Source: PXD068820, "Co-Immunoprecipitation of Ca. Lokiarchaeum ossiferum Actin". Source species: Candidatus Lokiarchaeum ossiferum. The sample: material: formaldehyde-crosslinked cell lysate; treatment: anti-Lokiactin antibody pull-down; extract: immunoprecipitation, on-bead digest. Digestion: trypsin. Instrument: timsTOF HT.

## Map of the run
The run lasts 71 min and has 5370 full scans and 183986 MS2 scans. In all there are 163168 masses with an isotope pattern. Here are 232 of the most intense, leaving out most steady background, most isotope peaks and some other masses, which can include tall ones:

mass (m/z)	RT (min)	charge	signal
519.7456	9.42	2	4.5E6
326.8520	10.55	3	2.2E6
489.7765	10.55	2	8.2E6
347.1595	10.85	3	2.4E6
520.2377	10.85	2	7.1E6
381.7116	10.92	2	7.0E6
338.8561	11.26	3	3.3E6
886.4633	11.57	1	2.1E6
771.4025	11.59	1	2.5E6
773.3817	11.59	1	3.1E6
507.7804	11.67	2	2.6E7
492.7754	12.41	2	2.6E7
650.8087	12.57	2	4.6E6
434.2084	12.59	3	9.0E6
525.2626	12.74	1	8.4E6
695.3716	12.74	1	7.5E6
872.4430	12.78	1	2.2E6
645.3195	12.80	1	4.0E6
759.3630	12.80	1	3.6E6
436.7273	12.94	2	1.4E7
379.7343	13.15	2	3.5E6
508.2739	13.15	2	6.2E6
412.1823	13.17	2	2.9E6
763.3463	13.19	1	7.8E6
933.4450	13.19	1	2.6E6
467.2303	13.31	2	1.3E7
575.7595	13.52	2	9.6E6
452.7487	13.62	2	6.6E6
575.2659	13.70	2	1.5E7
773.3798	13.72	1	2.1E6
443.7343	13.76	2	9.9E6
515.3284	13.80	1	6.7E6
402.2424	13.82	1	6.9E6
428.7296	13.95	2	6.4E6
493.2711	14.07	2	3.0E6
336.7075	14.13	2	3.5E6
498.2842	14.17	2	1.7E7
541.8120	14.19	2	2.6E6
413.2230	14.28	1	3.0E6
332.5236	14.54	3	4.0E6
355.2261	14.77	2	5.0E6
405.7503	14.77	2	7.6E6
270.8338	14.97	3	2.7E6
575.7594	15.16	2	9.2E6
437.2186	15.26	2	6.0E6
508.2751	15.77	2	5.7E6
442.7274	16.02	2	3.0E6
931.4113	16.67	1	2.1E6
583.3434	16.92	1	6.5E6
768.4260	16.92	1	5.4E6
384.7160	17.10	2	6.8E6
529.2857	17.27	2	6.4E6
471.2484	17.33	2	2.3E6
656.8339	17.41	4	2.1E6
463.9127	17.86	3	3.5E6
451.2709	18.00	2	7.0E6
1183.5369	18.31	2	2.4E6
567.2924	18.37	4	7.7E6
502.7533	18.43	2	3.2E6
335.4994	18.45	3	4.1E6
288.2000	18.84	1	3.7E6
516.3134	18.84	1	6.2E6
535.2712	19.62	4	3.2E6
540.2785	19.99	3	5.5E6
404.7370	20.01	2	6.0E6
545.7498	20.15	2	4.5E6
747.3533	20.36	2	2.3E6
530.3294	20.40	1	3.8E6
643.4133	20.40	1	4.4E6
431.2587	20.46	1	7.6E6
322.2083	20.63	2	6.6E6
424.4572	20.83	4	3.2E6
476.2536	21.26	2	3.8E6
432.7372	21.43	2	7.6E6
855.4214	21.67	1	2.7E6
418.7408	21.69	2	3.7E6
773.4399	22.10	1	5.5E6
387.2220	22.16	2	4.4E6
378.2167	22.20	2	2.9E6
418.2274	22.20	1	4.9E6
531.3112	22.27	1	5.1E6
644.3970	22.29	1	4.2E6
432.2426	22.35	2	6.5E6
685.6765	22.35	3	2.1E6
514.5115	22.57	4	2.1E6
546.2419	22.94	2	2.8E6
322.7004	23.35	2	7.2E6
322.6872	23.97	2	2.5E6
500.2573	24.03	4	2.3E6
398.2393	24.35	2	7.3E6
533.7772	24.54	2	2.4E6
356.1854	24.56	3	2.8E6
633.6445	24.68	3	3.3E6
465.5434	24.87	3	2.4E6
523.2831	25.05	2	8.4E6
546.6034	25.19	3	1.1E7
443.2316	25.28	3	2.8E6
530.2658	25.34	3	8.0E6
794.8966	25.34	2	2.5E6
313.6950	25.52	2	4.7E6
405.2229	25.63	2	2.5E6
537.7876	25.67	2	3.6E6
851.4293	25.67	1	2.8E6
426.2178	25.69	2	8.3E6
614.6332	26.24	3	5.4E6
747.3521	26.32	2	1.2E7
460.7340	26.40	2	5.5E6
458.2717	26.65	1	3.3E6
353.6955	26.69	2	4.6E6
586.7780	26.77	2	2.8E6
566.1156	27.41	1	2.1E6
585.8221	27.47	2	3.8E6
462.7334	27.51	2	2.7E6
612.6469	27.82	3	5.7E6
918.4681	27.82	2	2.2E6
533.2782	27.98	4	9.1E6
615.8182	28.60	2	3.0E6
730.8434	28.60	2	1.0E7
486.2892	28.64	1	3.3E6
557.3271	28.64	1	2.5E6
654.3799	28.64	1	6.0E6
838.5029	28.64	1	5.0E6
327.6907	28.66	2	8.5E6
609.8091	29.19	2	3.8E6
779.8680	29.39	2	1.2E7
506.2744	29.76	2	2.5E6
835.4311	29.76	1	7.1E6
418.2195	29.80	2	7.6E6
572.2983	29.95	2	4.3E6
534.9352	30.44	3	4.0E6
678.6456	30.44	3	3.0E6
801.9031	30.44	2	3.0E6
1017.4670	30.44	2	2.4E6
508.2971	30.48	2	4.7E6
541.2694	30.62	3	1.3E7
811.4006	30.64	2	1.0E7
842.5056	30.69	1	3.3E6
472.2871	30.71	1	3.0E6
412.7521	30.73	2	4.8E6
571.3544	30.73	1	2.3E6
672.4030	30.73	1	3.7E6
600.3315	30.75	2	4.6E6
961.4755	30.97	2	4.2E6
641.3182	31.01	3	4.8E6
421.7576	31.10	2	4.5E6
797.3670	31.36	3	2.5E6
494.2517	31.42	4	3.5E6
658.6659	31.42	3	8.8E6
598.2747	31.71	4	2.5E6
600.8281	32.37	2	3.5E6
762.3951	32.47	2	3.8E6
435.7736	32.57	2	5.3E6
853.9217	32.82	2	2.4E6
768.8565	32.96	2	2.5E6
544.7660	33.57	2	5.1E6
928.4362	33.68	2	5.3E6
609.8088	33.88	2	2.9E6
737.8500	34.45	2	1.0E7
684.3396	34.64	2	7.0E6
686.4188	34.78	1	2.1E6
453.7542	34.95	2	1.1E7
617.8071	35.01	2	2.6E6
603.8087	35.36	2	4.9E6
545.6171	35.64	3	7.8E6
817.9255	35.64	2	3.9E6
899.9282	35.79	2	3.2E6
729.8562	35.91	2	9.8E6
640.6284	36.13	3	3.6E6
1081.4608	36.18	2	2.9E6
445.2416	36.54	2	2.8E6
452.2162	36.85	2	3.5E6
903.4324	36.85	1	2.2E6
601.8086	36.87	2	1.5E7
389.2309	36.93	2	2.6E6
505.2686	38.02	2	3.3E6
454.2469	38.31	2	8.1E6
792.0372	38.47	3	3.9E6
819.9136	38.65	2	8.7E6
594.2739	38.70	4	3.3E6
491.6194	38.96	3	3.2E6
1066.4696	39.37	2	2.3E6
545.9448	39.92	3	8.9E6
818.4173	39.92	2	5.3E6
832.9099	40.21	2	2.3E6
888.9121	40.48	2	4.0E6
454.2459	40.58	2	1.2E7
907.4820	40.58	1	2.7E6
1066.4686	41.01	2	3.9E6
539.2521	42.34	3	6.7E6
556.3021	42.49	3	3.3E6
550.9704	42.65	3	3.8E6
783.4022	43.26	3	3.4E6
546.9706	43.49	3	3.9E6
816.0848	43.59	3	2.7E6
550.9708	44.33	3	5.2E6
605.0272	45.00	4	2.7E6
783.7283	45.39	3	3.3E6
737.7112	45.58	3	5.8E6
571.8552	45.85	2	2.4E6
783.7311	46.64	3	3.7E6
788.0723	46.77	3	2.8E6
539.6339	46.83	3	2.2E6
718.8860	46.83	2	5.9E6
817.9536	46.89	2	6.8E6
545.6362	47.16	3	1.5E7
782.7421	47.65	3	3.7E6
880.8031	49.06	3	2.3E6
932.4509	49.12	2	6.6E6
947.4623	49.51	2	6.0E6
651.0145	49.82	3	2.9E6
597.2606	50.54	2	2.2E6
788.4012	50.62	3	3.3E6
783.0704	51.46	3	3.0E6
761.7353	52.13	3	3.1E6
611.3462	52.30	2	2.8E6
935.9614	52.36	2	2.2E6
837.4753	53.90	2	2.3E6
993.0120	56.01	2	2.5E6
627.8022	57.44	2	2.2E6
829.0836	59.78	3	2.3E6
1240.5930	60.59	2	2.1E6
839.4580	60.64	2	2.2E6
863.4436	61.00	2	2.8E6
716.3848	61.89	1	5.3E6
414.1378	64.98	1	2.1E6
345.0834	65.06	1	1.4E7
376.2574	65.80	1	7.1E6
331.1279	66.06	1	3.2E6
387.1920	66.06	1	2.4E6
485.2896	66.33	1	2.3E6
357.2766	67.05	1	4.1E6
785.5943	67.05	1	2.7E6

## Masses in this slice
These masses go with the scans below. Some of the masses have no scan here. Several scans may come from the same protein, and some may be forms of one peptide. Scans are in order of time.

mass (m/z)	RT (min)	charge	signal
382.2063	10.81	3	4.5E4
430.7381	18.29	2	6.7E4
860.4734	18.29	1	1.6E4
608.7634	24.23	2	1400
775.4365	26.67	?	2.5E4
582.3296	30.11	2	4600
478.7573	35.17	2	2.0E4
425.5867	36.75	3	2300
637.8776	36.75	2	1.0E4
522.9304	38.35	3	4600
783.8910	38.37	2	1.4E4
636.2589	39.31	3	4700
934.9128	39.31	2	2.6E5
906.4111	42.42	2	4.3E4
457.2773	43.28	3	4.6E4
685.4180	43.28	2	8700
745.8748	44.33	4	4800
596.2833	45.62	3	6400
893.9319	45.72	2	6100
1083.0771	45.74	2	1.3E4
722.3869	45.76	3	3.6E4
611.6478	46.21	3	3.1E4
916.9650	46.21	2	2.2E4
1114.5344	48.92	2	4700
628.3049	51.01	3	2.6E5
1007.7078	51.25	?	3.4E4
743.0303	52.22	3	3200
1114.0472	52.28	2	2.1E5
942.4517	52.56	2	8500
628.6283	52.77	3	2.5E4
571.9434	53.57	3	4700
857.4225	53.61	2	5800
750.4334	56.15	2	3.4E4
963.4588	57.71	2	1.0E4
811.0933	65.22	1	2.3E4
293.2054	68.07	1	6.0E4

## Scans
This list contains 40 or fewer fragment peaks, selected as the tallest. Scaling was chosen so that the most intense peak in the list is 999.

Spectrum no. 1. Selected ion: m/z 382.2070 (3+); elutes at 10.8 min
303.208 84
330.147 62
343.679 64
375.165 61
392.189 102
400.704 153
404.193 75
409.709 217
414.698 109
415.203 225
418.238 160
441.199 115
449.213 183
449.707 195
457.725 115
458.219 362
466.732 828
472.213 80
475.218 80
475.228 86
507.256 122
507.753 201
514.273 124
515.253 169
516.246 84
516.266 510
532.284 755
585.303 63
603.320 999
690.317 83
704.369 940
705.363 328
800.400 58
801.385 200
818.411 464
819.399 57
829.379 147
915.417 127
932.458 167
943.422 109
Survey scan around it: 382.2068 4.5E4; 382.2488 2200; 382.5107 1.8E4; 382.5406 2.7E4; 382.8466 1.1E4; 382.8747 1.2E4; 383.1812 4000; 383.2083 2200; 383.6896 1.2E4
Assignment: VINNKGWGEK
Estimated confidence: weak
Peak identities:
y6+: 704.369
y7+: 818.411
y7++: 409.709
y8+: 932.458
y8++: 466.732
y6-H2O++: 343.679
y7-H2O+: 800.400
y7-NH3+: 801.385
y7-H2O++: 400.704
y8-H2O++: 457.725
y8-NH3++: 458.219

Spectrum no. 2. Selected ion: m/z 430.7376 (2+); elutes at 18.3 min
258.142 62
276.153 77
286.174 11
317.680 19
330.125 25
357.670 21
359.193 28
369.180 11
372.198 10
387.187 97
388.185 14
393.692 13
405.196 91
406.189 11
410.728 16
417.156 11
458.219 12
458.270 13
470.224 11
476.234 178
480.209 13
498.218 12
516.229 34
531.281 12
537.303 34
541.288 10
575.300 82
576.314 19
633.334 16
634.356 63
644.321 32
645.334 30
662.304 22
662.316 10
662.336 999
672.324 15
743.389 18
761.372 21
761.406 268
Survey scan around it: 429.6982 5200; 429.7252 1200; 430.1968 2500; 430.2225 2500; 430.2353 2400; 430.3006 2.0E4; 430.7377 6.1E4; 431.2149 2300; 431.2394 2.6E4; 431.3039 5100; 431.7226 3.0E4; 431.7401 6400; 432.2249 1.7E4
Assignment: VVSVAEEK
Estimated confidence: very strong
Peak identities:
y2+: 276.153
y3+: 405.196
y4+: 476.234
y5+: 575.300
y6+: 662.336
y7+: 761.406
b3+: 286.174
y2-H2O+: 258.142
y3-H2O+: 387.187
y4-H2O+: 458.219
y6-H2O+: 644.321
y7-H2O+: 743.389
y7-H2O++: 372.198

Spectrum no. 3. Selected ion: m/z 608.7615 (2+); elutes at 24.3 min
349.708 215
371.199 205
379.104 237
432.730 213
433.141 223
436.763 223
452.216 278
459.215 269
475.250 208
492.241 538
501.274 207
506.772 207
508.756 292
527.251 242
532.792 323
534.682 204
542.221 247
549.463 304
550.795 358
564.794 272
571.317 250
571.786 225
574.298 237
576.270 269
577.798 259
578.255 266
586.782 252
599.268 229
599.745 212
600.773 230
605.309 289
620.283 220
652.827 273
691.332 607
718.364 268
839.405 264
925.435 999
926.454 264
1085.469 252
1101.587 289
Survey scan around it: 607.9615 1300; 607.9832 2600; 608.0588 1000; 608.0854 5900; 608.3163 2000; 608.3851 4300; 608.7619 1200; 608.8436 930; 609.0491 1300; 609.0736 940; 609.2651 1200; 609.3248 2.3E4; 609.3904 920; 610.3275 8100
Assignment: MC(cam)SFAQESTR
Estimated confidence: moderate
Peak identities:
y4+: 492.241
y6+: 691.332
y8+: 925.435
y9+: 1085.469
b3+: 379.104
parent-H2O++: 599.745

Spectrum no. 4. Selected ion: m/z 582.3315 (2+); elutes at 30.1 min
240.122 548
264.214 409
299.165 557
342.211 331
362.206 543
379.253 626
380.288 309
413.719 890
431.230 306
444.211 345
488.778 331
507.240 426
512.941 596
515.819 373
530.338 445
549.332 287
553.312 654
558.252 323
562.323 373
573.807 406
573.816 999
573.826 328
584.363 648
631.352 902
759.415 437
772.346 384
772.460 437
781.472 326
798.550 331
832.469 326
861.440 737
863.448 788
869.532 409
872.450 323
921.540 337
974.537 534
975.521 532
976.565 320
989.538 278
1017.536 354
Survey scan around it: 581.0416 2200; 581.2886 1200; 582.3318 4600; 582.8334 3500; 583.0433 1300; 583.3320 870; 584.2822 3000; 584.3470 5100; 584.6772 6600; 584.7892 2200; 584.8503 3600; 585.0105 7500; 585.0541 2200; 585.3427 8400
Assignment: RAETAYIALR
Estimated confidence: very weak
Peak identities:
b9+: 989.538
y3-NH3+: 342.211
parent-NH3++: 573.816

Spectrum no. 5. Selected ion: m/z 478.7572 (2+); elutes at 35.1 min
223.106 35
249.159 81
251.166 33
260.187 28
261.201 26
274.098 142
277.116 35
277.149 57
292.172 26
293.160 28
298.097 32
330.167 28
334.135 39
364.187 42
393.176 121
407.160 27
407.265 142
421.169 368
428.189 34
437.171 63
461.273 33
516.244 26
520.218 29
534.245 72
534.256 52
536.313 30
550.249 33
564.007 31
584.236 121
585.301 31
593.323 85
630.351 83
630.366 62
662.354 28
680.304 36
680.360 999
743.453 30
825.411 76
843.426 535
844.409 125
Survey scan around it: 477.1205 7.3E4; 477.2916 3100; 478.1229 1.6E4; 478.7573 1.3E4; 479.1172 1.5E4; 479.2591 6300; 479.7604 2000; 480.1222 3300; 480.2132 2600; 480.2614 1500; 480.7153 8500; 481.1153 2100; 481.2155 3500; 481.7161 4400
Assignment: LYSGEFIK
Estimated confidence: very strong
Peak identities:
y3+: 407.265
y4+: 536.313
y5+: 593.323
y6+: 680.360
y7+: 843.426
b3+: 364.187
b5+: 550.249
y6-H2O+: 662.354
y7-H2O+: 825.411
a2+: 249.159
EF internal: 277.116
SGEF internal: 421.169

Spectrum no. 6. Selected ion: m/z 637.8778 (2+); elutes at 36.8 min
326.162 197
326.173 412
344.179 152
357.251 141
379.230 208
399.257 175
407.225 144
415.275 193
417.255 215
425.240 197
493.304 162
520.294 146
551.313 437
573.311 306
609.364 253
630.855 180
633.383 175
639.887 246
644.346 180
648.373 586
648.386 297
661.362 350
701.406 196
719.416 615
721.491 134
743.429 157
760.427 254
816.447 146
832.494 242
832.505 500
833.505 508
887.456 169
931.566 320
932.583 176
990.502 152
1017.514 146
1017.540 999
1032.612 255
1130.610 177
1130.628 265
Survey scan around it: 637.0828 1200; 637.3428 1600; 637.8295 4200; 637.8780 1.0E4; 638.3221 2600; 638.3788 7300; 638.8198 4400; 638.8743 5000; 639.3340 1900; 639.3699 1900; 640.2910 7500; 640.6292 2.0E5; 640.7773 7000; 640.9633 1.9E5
Assignment: EITVIAPPGHLK
Estimated confidence: strong
Peak identities:
y6+: 648.386
y7+: 719.416
y8+: 832.505
y9+: 931.566
y10+: 1032.612
b3+: 344.179
b3-H2O+: 326.173
b4-H2O+: 425.240
b6-H2O+: 609.364
IAPP internal: 379.230
y8+ isotope: 833.505

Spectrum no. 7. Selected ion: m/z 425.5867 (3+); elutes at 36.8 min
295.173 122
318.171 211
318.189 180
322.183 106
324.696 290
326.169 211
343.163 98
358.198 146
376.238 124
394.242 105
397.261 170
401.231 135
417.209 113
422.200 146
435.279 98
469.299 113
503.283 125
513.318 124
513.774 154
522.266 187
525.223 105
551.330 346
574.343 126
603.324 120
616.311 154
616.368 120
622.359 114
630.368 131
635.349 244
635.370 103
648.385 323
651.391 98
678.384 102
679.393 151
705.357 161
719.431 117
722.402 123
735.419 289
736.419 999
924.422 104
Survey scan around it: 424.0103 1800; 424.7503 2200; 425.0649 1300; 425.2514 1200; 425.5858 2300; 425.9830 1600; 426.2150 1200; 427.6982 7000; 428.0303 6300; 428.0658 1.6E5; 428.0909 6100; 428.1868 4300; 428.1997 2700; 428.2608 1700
Assignment: EITVIAPPGHLK
Estimated confidence: strong
Peak identities:
y3+: 397.261
y5+: 551.330
y6+: 648.385
y6++: 324.696
y7+: 719.431
b3-H2O+: 326.169

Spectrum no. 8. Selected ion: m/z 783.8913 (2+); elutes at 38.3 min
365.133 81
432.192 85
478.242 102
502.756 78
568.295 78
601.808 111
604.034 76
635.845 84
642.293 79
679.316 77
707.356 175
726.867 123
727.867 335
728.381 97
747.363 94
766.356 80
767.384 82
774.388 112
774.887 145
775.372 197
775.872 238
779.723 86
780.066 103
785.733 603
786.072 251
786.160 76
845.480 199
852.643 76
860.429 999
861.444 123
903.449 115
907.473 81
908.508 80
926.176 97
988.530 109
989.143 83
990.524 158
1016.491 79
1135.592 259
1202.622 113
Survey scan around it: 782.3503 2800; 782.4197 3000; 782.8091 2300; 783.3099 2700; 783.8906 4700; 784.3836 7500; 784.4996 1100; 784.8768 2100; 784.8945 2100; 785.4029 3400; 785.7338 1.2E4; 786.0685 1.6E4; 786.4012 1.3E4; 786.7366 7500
Assignment: NPGYFKPIGDAMTR
Estimated confidence: strong
Peak identities:
y4+: 478.242
y8+: 860.429
y9+: 988.530
y10+: 1135.592
y10++: 568.295
y13++: 726.867
b4+: 432.192
b6+: 707.356
parent-H2O++: 774.887
parent-NH3++: 775.372
parent-NH3++ isotope: 775.872

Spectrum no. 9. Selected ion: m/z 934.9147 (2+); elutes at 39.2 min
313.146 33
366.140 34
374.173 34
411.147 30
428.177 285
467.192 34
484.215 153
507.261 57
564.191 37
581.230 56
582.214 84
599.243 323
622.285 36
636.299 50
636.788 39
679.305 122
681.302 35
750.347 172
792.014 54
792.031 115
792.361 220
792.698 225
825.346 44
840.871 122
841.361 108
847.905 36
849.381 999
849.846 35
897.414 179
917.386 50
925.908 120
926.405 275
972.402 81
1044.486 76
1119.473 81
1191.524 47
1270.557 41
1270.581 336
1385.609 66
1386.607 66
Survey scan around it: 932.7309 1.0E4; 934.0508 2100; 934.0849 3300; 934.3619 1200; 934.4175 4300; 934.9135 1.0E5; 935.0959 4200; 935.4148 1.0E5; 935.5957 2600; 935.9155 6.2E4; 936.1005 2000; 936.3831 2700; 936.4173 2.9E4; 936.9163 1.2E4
Assignment: GNPNTDPEFFAGDC(cam)TVK
Estimated confidence: very strong
Peak identities:
y4+: 507.261
y5+: 622.285
y6+: 679.305
y7+: 750.347
y8+: 897.414
y9+: 1044.486
y11+: 1270.581
y12+: 1385.609
y15++: 849.381
b5+: 484.215
b6+: 599.243
b8+: 825.346
b9+: 972.402
b10+: 1119.473
y15-NH3++: 840.871
b4-NH3+: 366.140
b5-NH3+: 467.192
b6-H2O+: 581.230
b6-NH3+: 582.214
parent-H2O++: 925.908
parent-NH3++: 926.405
PEF internal: 374.173
PNTD internal: 428.177
y12+ isotope: 1386.607

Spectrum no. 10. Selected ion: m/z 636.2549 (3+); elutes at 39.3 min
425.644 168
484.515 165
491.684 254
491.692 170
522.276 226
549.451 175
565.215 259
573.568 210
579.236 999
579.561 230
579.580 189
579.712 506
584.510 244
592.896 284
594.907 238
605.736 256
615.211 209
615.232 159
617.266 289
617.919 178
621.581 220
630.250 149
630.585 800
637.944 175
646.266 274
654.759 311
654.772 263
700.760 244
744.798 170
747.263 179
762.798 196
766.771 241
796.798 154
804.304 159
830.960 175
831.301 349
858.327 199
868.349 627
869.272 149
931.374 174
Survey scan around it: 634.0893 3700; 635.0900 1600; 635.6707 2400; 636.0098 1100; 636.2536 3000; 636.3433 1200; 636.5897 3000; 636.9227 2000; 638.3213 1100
Assignment: unidentified

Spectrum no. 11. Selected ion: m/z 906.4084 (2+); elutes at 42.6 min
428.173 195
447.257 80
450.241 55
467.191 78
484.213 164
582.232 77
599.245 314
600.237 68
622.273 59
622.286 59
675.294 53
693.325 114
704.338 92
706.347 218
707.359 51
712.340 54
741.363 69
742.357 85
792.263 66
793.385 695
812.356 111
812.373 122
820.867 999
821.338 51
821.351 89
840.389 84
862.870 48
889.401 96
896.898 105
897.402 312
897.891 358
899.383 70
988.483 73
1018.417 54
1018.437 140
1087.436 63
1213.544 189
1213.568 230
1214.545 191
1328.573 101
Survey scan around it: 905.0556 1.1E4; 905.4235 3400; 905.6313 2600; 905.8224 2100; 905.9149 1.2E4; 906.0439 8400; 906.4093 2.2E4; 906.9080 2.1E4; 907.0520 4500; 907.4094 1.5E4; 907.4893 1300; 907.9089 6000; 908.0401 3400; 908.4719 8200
Relative to scan 9, the neutral mass is about 57.01 Da lighter. The peaks in common include that scan's b5+ and b6+. Shifted by that mass: scan 9's y4+ to 450.241, y6+ to 622.286, y7+ to 693.325, y8+ to 840.389, y11+ to 1213.544.
Assignment: GNPNTDPEFFAGDCTVK
Estimated confidence: strong
Peak identities:
y4+: 450.241
y6+: 622.286
y7+: 693.325
y8+: 840.389
y11+: 1213.544
y12+: 1328.573
y15++: 820.867
b5+: 484.213
b6+: 599.245
y15-NH3++: 812.356
b5-NH3+: 467.191
parent-H2O++: 897.402
parent-NH3++: 897.891
y11+ isotope: 1214.545

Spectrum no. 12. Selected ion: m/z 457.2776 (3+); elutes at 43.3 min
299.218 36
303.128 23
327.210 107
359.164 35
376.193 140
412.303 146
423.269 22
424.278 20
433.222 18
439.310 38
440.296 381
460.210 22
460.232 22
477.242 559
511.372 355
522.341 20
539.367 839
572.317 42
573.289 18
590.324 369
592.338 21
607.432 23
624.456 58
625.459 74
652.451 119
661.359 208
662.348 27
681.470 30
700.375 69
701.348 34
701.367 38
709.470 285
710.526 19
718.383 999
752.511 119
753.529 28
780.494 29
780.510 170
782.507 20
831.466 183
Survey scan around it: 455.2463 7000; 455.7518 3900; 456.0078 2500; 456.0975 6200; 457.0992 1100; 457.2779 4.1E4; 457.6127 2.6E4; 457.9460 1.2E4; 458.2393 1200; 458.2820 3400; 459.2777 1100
Assignment: RGIIVIGALTNSR
Estimated confidence: very strong
Peak identities:
y3+: 376.193
y4+: 477.242
y5+: 590.324
y6+: 661.359
y7+: 718.383
y8+: 831.466
b3+: 327.210
b4+: 440.296
b5+: 539.367
b6+: 652.451
b7+: 709.470
b8+: 780.510
y3-NH3+: 359.164
y4-NH3+: 460.210
y5-H2O+: 572.317
y5-NH3+: 573.289
y7-H2O+: 700.375
y7-NH3+: 701.348
b4-NH3+: 423.269
b5-NH3+: 522.341
a3+: 299.218
a4+: 412.303
a5+: 511.372
a6+: 624.456
a8+: 752.511
TNS internal: 303.128

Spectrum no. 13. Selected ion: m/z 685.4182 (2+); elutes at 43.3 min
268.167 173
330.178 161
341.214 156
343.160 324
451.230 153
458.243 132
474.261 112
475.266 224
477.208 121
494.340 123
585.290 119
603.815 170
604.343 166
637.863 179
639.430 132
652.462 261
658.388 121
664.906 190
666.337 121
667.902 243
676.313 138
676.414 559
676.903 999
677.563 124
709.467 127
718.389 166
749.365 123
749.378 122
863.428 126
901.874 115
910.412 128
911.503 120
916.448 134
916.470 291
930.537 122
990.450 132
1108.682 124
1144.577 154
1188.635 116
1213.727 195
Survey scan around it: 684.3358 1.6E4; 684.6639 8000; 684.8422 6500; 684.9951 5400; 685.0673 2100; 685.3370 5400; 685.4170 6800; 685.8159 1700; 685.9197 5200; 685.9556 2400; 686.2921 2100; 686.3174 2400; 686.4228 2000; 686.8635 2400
Same neutral mass as scan 12, at another charge and at about the same time. Recurring here: scan 12's b6+, b7+ and y7+.
Assignment: RGIIVIGALTNSR
Estimated confidence: strong
Peak identities:
y7+: 718.389
y9+: 930.537
y12+: 1213.727
b6+: 652.462
b7+: 709.467
b11+: 1108.682
parent-H2O++: 676.414
parent-NH3++: 676.903
Another precursor seems to contribute: LNDLEEALQQAK/2 at m/z 686.36, with b3+ 343.160, b5+ 585.290, y6+ 658.388, y8+ 916.470, y10+ 1144.577

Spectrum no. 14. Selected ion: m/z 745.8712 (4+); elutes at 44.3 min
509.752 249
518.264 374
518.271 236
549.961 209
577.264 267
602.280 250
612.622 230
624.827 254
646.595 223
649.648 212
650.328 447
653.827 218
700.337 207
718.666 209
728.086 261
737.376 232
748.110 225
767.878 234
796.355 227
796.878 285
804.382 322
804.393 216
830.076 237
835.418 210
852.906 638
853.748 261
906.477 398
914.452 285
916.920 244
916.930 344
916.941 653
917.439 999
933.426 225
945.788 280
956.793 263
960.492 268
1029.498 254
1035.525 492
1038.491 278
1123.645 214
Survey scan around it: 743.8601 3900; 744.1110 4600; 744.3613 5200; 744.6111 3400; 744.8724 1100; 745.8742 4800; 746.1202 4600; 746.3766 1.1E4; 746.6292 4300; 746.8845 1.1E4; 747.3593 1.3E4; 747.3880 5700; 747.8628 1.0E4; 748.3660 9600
Assignment: IQTHIQANEIQIC(cam)RDQVENLDWEK
Estimated confidence: strong
Peak identities:
y4+: 577.264
y6+: 804.393
y7+: 933.426
y12++: 796.355
y13++: 852.906
y14++: 916.930
b8+: 906.477
b9+: 1035.525
b9++: 518.264
b16+++: 650.328
y16-NH3++: 1029.498
b9-NH3++: 509.752

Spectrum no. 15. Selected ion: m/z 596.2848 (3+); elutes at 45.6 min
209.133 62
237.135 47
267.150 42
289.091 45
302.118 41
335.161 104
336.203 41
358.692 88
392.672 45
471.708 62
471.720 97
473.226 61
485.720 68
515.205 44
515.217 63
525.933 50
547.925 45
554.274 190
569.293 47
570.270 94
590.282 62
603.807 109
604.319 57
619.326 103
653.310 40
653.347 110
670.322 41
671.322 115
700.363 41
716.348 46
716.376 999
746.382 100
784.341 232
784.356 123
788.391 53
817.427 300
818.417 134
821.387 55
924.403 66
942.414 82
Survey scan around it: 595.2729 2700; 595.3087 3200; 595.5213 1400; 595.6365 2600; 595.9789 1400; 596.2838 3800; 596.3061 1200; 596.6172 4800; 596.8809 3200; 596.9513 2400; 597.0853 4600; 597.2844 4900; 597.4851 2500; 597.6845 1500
Assignment: HVVWM(ox)DWTPAC(cam)QLK
Estimated confidence: very strong
Peak identities:
y5+: 619.326
y6+: 716.376
y6++: 358.692
y7+: 817.427
b2+: 237.135
b3+: 336.203
b5++: 335.161
b6+: 784.341
b6++: 392.672
b7++: 485.720
parent-H2O+++: 590.282
PAC(cam)QL internal: 570.270

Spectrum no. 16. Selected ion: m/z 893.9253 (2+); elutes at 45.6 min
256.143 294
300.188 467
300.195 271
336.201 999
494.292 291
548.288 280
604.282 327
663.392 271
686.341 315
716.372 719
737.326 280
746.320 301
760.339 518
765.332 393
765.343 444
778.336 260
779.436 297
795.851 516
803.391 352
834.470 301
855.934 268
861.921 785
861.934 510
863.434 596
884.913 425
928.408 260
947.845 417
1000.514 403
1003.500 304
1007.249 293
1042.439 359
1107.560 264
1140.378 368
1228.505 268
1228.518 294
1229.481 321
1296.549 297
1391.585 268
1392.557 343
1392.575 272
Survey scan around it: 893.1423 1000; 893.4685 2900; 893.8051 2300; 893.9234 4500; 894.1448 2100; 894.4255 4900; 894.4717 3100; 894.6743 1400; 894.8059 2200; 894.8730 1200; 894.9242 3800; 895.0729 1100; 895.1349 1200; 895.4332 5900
Assignment: HVVWM(ox)DWTPAC(cam)QLK
Estimated confidence: strong
Peak identities:
y4+: 548.288
y6+: 716.372
y8+: 1003.500
b3+: 336.201
parent-CH4SO++: 861.921
parent-H2O++: 884.913

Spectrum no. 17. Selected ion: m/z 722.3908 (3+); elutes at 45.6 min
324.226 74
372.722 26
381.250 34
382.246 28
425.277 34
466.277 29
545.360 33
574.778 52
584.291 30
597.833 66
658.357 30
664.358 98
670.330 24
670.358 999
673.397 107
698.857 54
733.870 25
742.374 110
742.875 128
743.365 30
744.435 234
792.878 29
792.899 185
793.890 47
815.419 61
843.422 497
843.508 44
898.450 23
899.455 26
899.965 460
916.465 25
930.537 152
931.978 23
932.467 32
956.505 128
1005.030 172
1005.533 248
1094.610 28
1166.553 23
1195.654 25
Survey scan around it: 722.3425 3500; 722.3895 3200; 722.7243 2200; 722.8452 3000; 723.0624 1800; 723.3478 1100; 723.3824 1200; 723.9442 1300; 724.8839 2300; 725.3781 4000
Assignment: GVPLLTTSSDTYSVAEQIRK
Estimated confidence: very strong
Peak identities:
y5+: 673.397
y6+: 744.435
y6++: 372.722
y7+: 843.508
y8+: 930.537
y10++: 597.833
y12++: 698.857
y13++: 742.374
y14++: 792.899
y15++: 843.422
y16++: 899.965
y17++: 956.505
y18++: 1005.030
y18+++: 670.358
PLL internal: 324.226
PLLT internal: 425.277
y13++ isotope: 742.875
y18++ isotope: 1005.533

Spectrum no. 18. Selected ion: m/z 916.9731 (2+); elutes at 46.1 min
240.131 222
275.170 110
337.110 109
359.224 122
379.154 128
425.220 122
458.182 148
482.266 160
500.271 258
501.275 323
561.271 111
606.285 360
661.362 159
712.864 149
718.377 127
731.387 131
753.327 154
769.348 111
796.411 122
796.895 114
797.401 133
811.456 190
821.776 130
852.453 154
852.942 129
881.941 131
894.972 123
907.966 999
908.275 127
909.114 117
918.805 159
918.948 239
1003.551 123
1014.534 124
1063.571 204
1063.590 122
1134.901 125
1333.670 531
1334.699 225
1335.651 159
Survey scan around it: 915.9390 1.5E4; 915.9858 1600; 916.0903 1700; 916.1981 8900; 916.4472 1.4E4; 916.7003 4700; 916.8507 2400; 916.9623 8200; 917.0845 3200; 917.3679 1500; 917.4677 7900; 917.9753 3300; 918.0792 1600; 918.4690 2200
Assignment: ELEKPTISEIMDATGAK
Estimated confidence: strong
Peak identities:
y3+: 275.170
y13+: 1333.670
y14++: 731.387
y16++: 852.453
b4+: 500.271
b7+: 811.456
b4-H2O+: 482.266
parent-H2O++: 907.966

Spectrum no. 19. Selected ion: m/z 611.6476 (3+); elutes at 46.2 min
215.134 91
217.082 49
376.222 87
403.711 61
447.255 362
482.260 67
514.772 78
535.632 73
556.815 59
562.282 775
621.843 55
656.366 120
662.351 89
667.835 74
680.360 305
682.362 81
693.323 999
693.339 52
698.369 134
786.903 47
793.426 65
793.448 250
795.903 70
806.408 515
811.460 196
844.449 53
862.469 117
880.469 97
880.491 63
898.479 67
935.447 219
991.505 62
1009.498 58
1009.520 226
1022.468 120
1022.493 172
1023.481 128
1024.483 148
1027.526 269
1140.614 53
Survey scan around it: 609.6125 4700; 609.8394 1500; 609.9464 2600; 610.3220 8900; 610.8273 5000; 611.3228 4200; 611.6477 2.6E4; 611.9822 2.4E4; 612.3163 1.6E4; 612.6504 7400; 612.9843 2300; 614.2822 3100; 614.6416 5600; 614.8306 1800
Assignment: ELEKPTISEIMDATGAK
Estimated confidence: very strong
Peak identities:
y4+: 376.222
y5+: 447.255
y6+: 562.282
y7+: 693.323
y8+: 806.408
y8++: 403.711
y9+: 935.447
y10+: 1022.493
y15++: 795.903
b6+: 698.369
b7+: 811.460
b8+: 898.479
b9+: 1027.526
b10+: 1140.614
y15-H2O++: 786.903
b4-H2O+: 482.260
b6-H2O+: 680.360
b7-H2O+: 793.448
b8-H2O+: 880.469
b9-H2O+: 1009.520
SE internal: 217.082

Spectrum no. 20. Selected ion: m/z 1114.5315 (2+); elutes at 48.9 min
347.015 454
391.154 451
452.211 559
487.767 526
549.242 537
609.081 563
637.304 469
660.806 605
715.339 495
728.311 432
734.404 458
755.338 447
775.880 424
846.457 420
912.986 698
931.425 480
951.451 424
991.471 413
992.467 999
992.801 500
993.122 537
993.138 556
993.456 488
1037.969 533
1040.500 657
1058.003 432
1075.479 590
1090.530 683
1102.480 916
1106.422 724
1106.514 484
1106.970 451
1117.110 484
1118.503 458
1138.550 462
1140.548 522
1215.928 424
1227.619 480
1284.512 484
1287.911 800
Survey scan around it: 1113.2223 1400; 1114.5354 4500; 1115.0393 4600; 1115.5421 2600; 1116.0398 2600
Assignment: unidentified

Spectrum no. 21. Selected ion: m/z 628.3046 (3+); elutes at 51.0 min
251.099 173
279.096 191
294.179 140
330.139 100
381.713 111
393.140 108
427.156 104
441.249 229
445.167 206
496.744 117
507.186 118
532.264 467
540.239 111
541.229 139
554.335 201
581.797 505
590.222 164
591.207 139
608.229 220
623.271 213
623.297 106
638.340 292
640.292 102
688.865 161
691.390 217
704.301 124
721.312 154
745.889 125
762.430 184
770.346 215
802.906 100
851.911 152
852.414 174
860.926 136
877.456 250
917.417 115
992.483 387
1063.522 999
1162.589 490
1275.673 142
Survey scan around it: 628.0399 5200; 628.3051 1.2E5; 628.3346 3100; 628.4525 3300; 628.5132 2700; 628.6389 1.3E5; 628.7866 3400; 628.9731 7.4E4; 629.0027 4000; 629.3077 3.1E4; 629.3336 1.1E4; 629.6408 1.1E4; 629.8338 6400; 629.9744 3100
Assignment: YDNNTLVADDAHLFFK
Estimated confidence: very strong
Peak identities:
y2+: 294.179
y3+: 441.249
y4+: 554.335
y5+: 691.390
y6+: 762.430
y6++: 381.713
y7+: 877.456
y8+: 992.483
y8++: 496.744
y9+: 1063.522
y9++: 532.264
y10+: 1162.589
y10++: 581.797
y11+: 1275.673
y11++: 638.340
y12++: 688.865
y13++: 745.889
y14++: 802.906
b2+: 279.096
b3+: 393.140
b4+: 507.186
b5+: 608.229
b6+: 721.312
y15-NH3++: 851.911
b5-H2O+: 590.222
b5-NH3+: 591.207
a2+: 251.099
NNT internal: 330.139
DNNT internal: 445.167
y15-NH3++ isotope: 852.414

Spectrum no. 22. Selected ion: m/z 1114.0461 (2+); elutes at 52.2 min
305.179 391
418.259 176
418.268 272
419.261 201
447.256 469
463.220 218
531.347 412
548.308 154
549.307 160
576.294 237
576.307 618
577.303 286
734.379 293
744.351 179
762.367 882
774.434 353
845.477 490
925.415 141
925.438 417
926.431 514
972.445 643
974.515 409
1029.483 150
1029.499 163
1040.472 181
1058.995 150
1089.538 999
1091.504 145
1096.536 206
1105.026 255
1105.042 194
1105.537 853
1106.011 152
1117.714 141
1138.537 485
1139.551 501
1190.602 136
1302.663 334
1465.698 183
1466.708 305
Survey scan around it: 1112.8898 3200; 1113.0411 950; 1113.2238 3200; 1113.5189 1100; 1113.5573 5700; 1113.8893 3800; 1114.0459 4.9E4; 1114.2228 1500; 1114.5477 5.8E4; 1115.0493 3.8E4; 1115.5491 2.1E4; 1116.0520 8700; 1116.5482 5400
Assignment: IGIYEGEYNVDEANELLGTK
Estimated confidence: very strong
Peak identities:
y3+: 305.179
y4+: 418.268
y5+: 531.347
y7+: 774.434
y8+: 845.477
y9+: 974.515
y10+: 1089.538
y12+: 1302.663
y13+: 1465.698
y17++: 972.445
b4+: 447.256
b5+: 576.307
b7+: 762.367
b8+: 925.438
b10+: 1138.537
b7-H2O+: 744.351
a5+: 548.308
parent-H2O++: 1105.042
parent-NH3++: 1105.537
GIYE internal: 463.220
y13+ isotope: 1466.708

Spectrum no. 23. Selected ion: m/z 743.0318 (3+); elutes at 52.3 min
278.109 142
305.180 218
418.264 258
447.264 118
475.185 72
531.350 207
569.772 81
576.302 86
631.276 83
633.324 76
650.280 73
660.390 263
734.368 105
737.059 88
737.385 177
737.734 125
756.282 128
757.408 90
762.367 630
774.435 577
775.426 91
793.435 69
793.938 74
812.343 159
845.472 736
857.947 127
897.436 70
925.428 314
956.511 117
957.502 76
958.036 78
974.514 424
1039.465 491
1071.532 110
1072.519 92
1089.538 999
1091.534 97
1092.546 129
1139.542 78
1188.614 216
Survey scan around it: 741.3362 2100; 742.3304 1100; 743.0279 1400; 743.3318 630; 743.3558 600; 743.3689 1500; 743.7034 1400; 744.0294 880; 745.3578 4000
The same neutral mass as scan 22, at another charge and at about the same time. Shared peaks include scan 22's b8+, y3+, y4+, y5+, y7+, y8+, y9+ and y10+.
Assignment: IGIYEGEYNVDEANELLGTK
Estimated confidence: very strong
Peak identities:
y3+: 305.180
y4+: 418.264
y5+: 531.350
y6+: 660.390
y7+: 774.435
y8+: 845.472
y9+: 974.514
y10+: 1089.538
y11+: 1188.614
b4+: 447.264
b5+: 576.302
b6+: 633.324
b7+: 762.367
b8+: 925.428
b9+: 1039.465
y7-NH3+: 757.408
y9-H2O+: 956.511
y10-H2O+: 1071.532
y10-NH3+: 1072.519
a7+: 734.368
a8+: 897.436

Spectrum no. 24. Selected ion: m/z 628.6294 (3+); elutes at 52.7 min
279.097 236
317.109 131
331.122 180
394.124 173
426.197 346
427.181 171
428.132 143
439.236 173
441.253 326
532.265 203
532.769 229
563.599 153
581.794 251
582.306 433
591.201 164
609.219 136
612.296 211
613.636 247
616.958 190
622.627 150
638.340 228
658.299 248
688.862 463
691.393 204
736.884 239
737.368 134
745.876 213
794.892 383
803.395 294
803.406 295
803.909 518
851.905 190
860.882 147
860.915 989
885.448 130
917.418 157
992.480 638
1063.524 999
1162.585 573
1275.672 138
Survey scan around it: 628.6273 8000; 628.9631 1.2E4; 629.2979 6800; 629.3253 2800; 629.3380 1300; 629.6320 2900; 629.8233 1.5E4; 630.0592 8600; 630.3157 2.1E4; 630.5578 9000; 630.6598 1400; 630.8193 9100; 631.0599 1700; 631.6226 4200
Compared with scan 21, the neutral mass is about 0.97 Da heavier. Recurring here: scan 21's y9+, y9++, y10+, y10++, y11+, y11++, y12++ and y13++. Shifted by that mass, divided by the ion's charge: that scan's b3+ to 394.124, y14++ to 803.395.
Assignment: YDN(deam)NTLVADDAHLFFK
Estimated confidence: strong
Peak identities:
y3+: 441.253
y5+: 691.393
y7++: 439.236
y8+: 992.480
y9+: 1063.524
y9++: 532.265
y10+: 1162.585
y10++: 581.794
y11+: 1275.672
y11++: 638.340
y12++: 688.862
y13++: 745.876
y14++: 803.395
y15++: 860.915
b2+: 279.097
b3+: 394.124
b5+: 609.219
y13-H2O++: 736.884
y13-NH3++: 737.368
y14-NH3++: 794.892
y15-H2O++: 851.905
b5-H2O+: 591.201
b15-NH3++: 860.882
parent-H2O+++: 622.627
N(deam)NT internal: 331.122
y9++ isotope: 532.769

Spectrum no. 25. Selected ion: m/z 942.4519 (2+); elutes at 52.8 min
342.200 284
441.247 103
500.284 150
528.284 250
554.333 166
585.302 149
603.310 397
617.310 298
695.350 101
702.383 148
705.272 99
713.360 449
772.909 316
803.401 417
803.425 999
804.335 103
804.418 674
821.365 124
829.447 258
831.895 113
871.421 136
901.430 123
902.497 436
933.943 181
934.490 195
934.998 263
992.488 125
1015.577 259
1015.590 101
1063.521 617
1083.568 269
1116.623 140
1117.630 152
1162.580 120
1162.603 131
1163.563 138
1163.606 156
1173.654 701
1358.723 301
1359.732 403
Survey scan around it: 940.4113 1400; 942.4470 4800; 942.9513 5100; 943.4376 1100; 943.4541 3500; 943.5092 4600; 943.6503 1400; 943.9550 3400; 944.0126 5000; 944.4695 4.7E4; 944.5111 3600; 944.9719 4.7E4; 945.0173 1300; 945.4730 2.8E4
The same neutral mass as scan 24, at another charge and at about the same time. A modification may sit on another residue here, which would move the fragments between the two sites. Recurring here: scan 24's y3+, y8+, y9+, y10+ and y14++.
Assignment: YDNN(deam)TLVADDAHLFFK
Estimated confidence: weak
Other contenders: YDN(deam)NTLVADDAHLFFK (very weak)
The fragments leave the site open.
Peak identities for the leading candidate:
y3+: 441.247
y4+: 554.333
y8+: 992.488
y9+: 1063.521
y10+: 1162.580
y14++: 803.401
b7+: 821.365
y12-H2O+: 1358.723
b6-NH3+: 705.272
b7-NH3+: 804.335
parent-NH3++: 933.943
y12-H2O+ isotope: 1359.732

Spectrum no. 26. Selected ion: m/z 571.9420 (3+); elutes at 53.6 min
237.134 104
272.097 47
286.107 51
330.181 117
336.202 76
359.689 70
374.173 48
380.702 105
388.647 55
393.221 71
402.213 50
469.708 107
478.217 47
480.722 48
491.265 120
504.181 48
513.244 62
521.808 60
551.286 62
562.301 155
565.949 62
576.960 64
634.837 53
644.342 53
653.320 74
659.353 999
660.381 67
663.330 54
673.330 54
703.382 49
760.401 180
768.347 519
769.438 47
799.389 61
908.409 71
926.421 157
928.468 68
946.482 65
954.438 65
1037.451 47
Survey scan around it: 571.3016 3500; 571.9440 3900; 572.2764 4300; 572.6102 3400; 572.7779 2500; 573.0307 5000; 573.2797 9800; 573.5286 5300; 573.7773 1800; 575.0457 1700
Assignment: HVVWMDWTPACQLK
Estimated confidence: very strong
Peak identities:
y4+: 491.265
y5+: 562.301
y6+: 659.353
y6++: 330.181
y7+: 760.401
y7++: 380.702
y8+: 946.482
b2+: 237.134
b3+: 336.202
b5+: 653.320
b6+: 768.347
y8-H2O+: 928.468

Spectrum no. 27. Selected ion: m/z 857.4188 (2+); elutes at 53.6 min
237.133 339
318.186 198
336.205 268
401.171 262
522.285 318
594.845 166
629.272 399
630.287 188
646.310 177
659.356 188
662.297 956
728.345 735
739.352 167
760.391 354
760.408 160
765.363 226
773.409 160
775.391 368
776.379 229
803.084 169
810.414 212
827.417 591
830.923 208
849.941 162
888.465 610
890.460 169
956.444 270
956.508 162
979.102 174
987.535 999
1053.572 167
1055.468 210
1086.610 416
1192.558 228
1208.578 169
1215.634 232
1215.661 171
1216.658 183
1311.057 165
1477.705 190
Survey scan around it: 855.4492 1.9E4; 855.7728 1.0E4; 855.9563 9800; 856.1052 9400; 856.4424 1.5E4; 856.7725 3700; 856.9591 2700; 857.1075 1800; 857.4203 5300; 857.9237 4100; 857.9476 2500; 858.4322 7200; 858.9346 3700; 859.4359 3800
The same neutral mass as scan 26, in a different charge state and at about the same time. Shared peaks include that scan's b2+, b3+, y6+ and y7+.
Assignment: HVVWMDWTPACQLK
Estimated confidence: moderate
Peak identities:
y6+: 659.356
y7+: 760.408
y10+: 1192.558
y12+: 1477.705
y12++: 739.352
b2+: 237.133
b3+: 336.205
b4+: 522.285
b8+: 1055.468

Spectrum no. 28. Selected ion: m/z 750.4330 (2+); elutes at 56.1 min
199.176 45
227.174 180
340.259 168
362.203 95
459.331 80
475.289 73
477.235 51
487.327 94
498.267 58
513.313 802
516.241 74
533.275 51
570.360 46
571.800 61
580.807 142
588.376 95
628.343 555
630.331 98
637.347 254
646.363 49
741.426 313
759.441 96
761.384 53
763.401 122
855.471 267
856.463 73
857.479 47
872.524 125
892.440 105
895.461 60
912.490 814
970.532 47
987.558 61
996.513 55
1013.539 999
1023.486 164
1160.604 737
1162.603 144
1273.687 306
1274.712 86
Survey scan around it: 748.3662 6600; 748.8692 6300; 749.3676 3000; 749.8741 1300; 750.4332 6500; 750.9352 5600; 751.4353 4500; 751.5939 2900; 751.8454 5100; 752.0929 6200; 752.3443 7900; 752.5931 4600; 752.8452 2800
Assignment: LIIFTGNLDPIQR
Estimated confidence: very strong
Peak identities:
y4+: 513.313
y5+: 628.343
y6+: 741.426
y7+: 855.471
y8+: 912.490
y9+: 1013.539
y10+: 1160.604
y10++: 580.807
y11+: 1273.687
y11++: 637.347
b2+: 227.174
b3+: 340.259
b4+: 487.327
b5+: 588.376
b7+: 759.441
b8+: 872.524
b9+: 987.558
y8-NH3+: 895.461
y9-NH3+: 996.513
y9-H2O++: 498.267
y10-H2O++: 571.800
b5-H2O+: 570.360
b9-NH3+: 970.532
a4+: 459.331
IIFT internal: 475.289

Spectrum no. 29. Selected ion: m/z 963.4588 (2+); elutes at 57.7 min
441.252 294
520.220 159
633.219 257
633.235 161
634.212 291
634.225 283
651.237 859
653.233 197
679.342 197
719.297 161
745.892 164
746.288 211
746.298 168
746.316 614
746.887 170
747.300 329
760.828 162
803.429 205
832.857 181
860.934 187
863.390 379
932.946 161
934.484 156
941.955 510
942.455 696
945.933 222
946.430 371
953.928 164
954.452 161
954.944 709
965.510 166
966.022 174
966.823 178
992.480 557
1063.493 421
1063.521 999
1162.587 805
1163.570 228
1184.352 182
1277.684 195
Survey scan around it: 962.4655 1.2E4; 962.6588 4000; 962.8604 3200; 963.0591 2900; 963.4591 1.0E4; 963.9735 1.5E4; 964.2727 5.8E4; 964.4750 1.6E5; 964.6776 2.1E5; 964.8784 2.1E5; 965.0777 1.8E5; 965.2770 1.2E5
Assignment: (carb)-YDNNTLVADDAHLFFK
Estimated confidence: very weak
Peak identities:
y3+: 441.252
y8+: 992.480
y9+: 1063.521
y10+: 1162.587
y13++: 745.892
b5+: 651.237
b7+: 863.390
b5-H2O+: 633.219
b5-NH3+: 634.212
b6-H2O+: 746.316
b6-NH3+: 747.300
parent-H2O++: 954.452
parent-NH3++: 954.944

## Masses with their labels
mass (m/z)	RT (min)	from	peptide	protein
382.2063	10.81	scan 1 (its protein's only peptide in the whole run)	VINNKGWGEK (only a guess)	Peptidase C45 hydrolase domain-containing protein (A0ABY6I010), if the peptide is right (rests on one peptide)
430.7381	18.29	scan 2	VVSVAEEK	DRTGG domain-containing protein (A0ABY6HSH7)
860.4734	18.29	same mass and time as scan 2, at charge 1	VVSVAEEK	DRTGG domain-containing protein (A0ABY6HSH7)
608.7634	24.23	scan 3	MC(cam)SFAQESTR (uncertain)	FAD-dependent thymidylate synthase (A0ABY6HPC4), if the peptide is right
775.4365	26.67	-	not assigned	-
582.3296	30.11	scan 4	RAETAYIALR (only a guess)	FAD-dependent thymidylate synthase (A0ABY6HPC4), if the peptide is right
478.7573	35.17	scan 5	LYSGEFIK	DRTGG domain-containing protein (A0ABY6HSH7)
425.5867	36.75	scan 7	EITVIAPPGHLK	FAD-dependent thymidylate synthase (A0ABY6HPC4)
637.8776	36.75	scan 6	EITVIAPPGHLK	FAD-dependent thymidylate synthase (A0ABY6HPC4)
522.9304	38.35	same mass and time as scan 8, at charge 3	NPGYFKPIGDAMTR	DRTGG domain-containing protein (A0ABY6HSH7)
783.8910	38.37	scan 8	NPGYFKPIGDAMTR	DRTGG domain-containing protein (A0ABY6HSH7)
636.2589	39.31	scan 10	not assigned	-
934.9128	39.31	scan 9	GNPNTDPEFFAGDC(cam)TVK	SCP2 domain-containing protein (A0ABY6HND2)
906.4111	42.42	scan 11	GNPNTDPEFFAGDCTVK	SCP2 domain-containing protein (A0ABY6HND2)
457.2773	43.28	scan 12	RGIIVIGALTNSR	DRTGG domain-containing protein (A0ABY6HSH7)
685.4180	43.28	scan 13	RGIIVIGALTNSR	DRTGG domain-containing protein (A0ABY6HSH7)
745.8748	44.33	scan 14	IQTHIQANEIQIC(cam)RDQVENLDWEK	DRTGG domain-containing protein (A0ABY6HSH7)
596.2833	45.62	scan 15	HVVWM(ox)DWTPAC(cam)QLK	SCP2 domain-containing protein (A0ABY6HND2)
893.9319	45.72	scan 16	HVVWM(ox)DWTPAC(cam)QLK	SCP2 domain-containing protein (A0ABY6HND2)
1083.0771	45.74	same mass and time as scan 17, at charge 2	GVPLLTTSSDTYSVAEQIRK	DRTGG domain-containing protein (A0ABY6HSH7)
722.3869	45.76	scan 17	GVPLLTTSSDTYSVAEQIRK	DRTGG domain-containing protein (A0ABY6HSH7)
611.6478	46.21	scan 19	ELEKPTISEIMDATGAK	DRTGG domain-containing protein (A0ABY6HSH7)
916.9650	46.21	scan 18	ELEKPTISEIMDATGAK	DRTGG domain-containing protein (A0ABY6HSH7)
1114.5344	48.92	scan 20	not assigned	-
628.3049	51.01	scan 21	YDNNTLVADDAHLFFK	SCP2 domain-containing protein (A0ABY6HND2)
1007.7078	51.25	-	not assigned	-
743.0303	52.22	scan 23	IGIYEGEYNVDEANELLGTK	SCP2 domain-containing protein (A0ABY6HND2)
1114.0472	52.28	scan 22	IGIYEGEYNVDEANELLGTK	SCP2 domain-containing protein (A0ABY6HND2)
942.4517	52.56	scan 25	YDNN(deam)TLVADDAHLFFK (site uncertain)	SCP2 domain-containing protein (A0ABY6HND2)
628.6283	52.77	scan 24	YDN(deam)NTLVADDAHLFFK	SCP2 domain-containing protein (A0ABY6HND2)
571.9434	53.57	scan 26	HVVWMDWTPACQLK	SCP2 domain-containing protein (A0ABY6HND2)
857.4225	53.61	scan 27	HVVWMDWTPACQLK (uncertain)	SCP2 domain-containing protein (A0ABY6HND2), if the peptide is right
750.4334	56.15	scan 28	LIIFTGNLDPIQR	DRTGG domain-containing protein (A0ABY6HSH7)
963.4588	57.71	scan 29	(carb)-YDNNTLVADDAHLFFK (only a guess)	SCP2 domain-containing protein (A0ABY6HND2), if the peptide is right
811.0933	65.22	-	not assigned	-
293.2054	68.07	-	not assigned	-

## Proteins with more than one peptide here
- Scans 2, 5, 8, 12, 13, 14, 17, 18, 19 and 28: 8 peptides of DRTGG domain-containing protein (NEF87_001704, A0ABY6HSH7). These scans cover residues 33-46, 197-234 and 285-349 of its 352 residues.
- Scans 9, 11, 15, 16, 21, 22, 23, 24, 25 and 26: 4 peptides of SCP2 domain-containing protein (NEF87_001315, A0ABY6HND2). These scans cover residues 23-38, 97-130 and 134-150 of its 175 residues. Scans 27 and 29 may belong here too.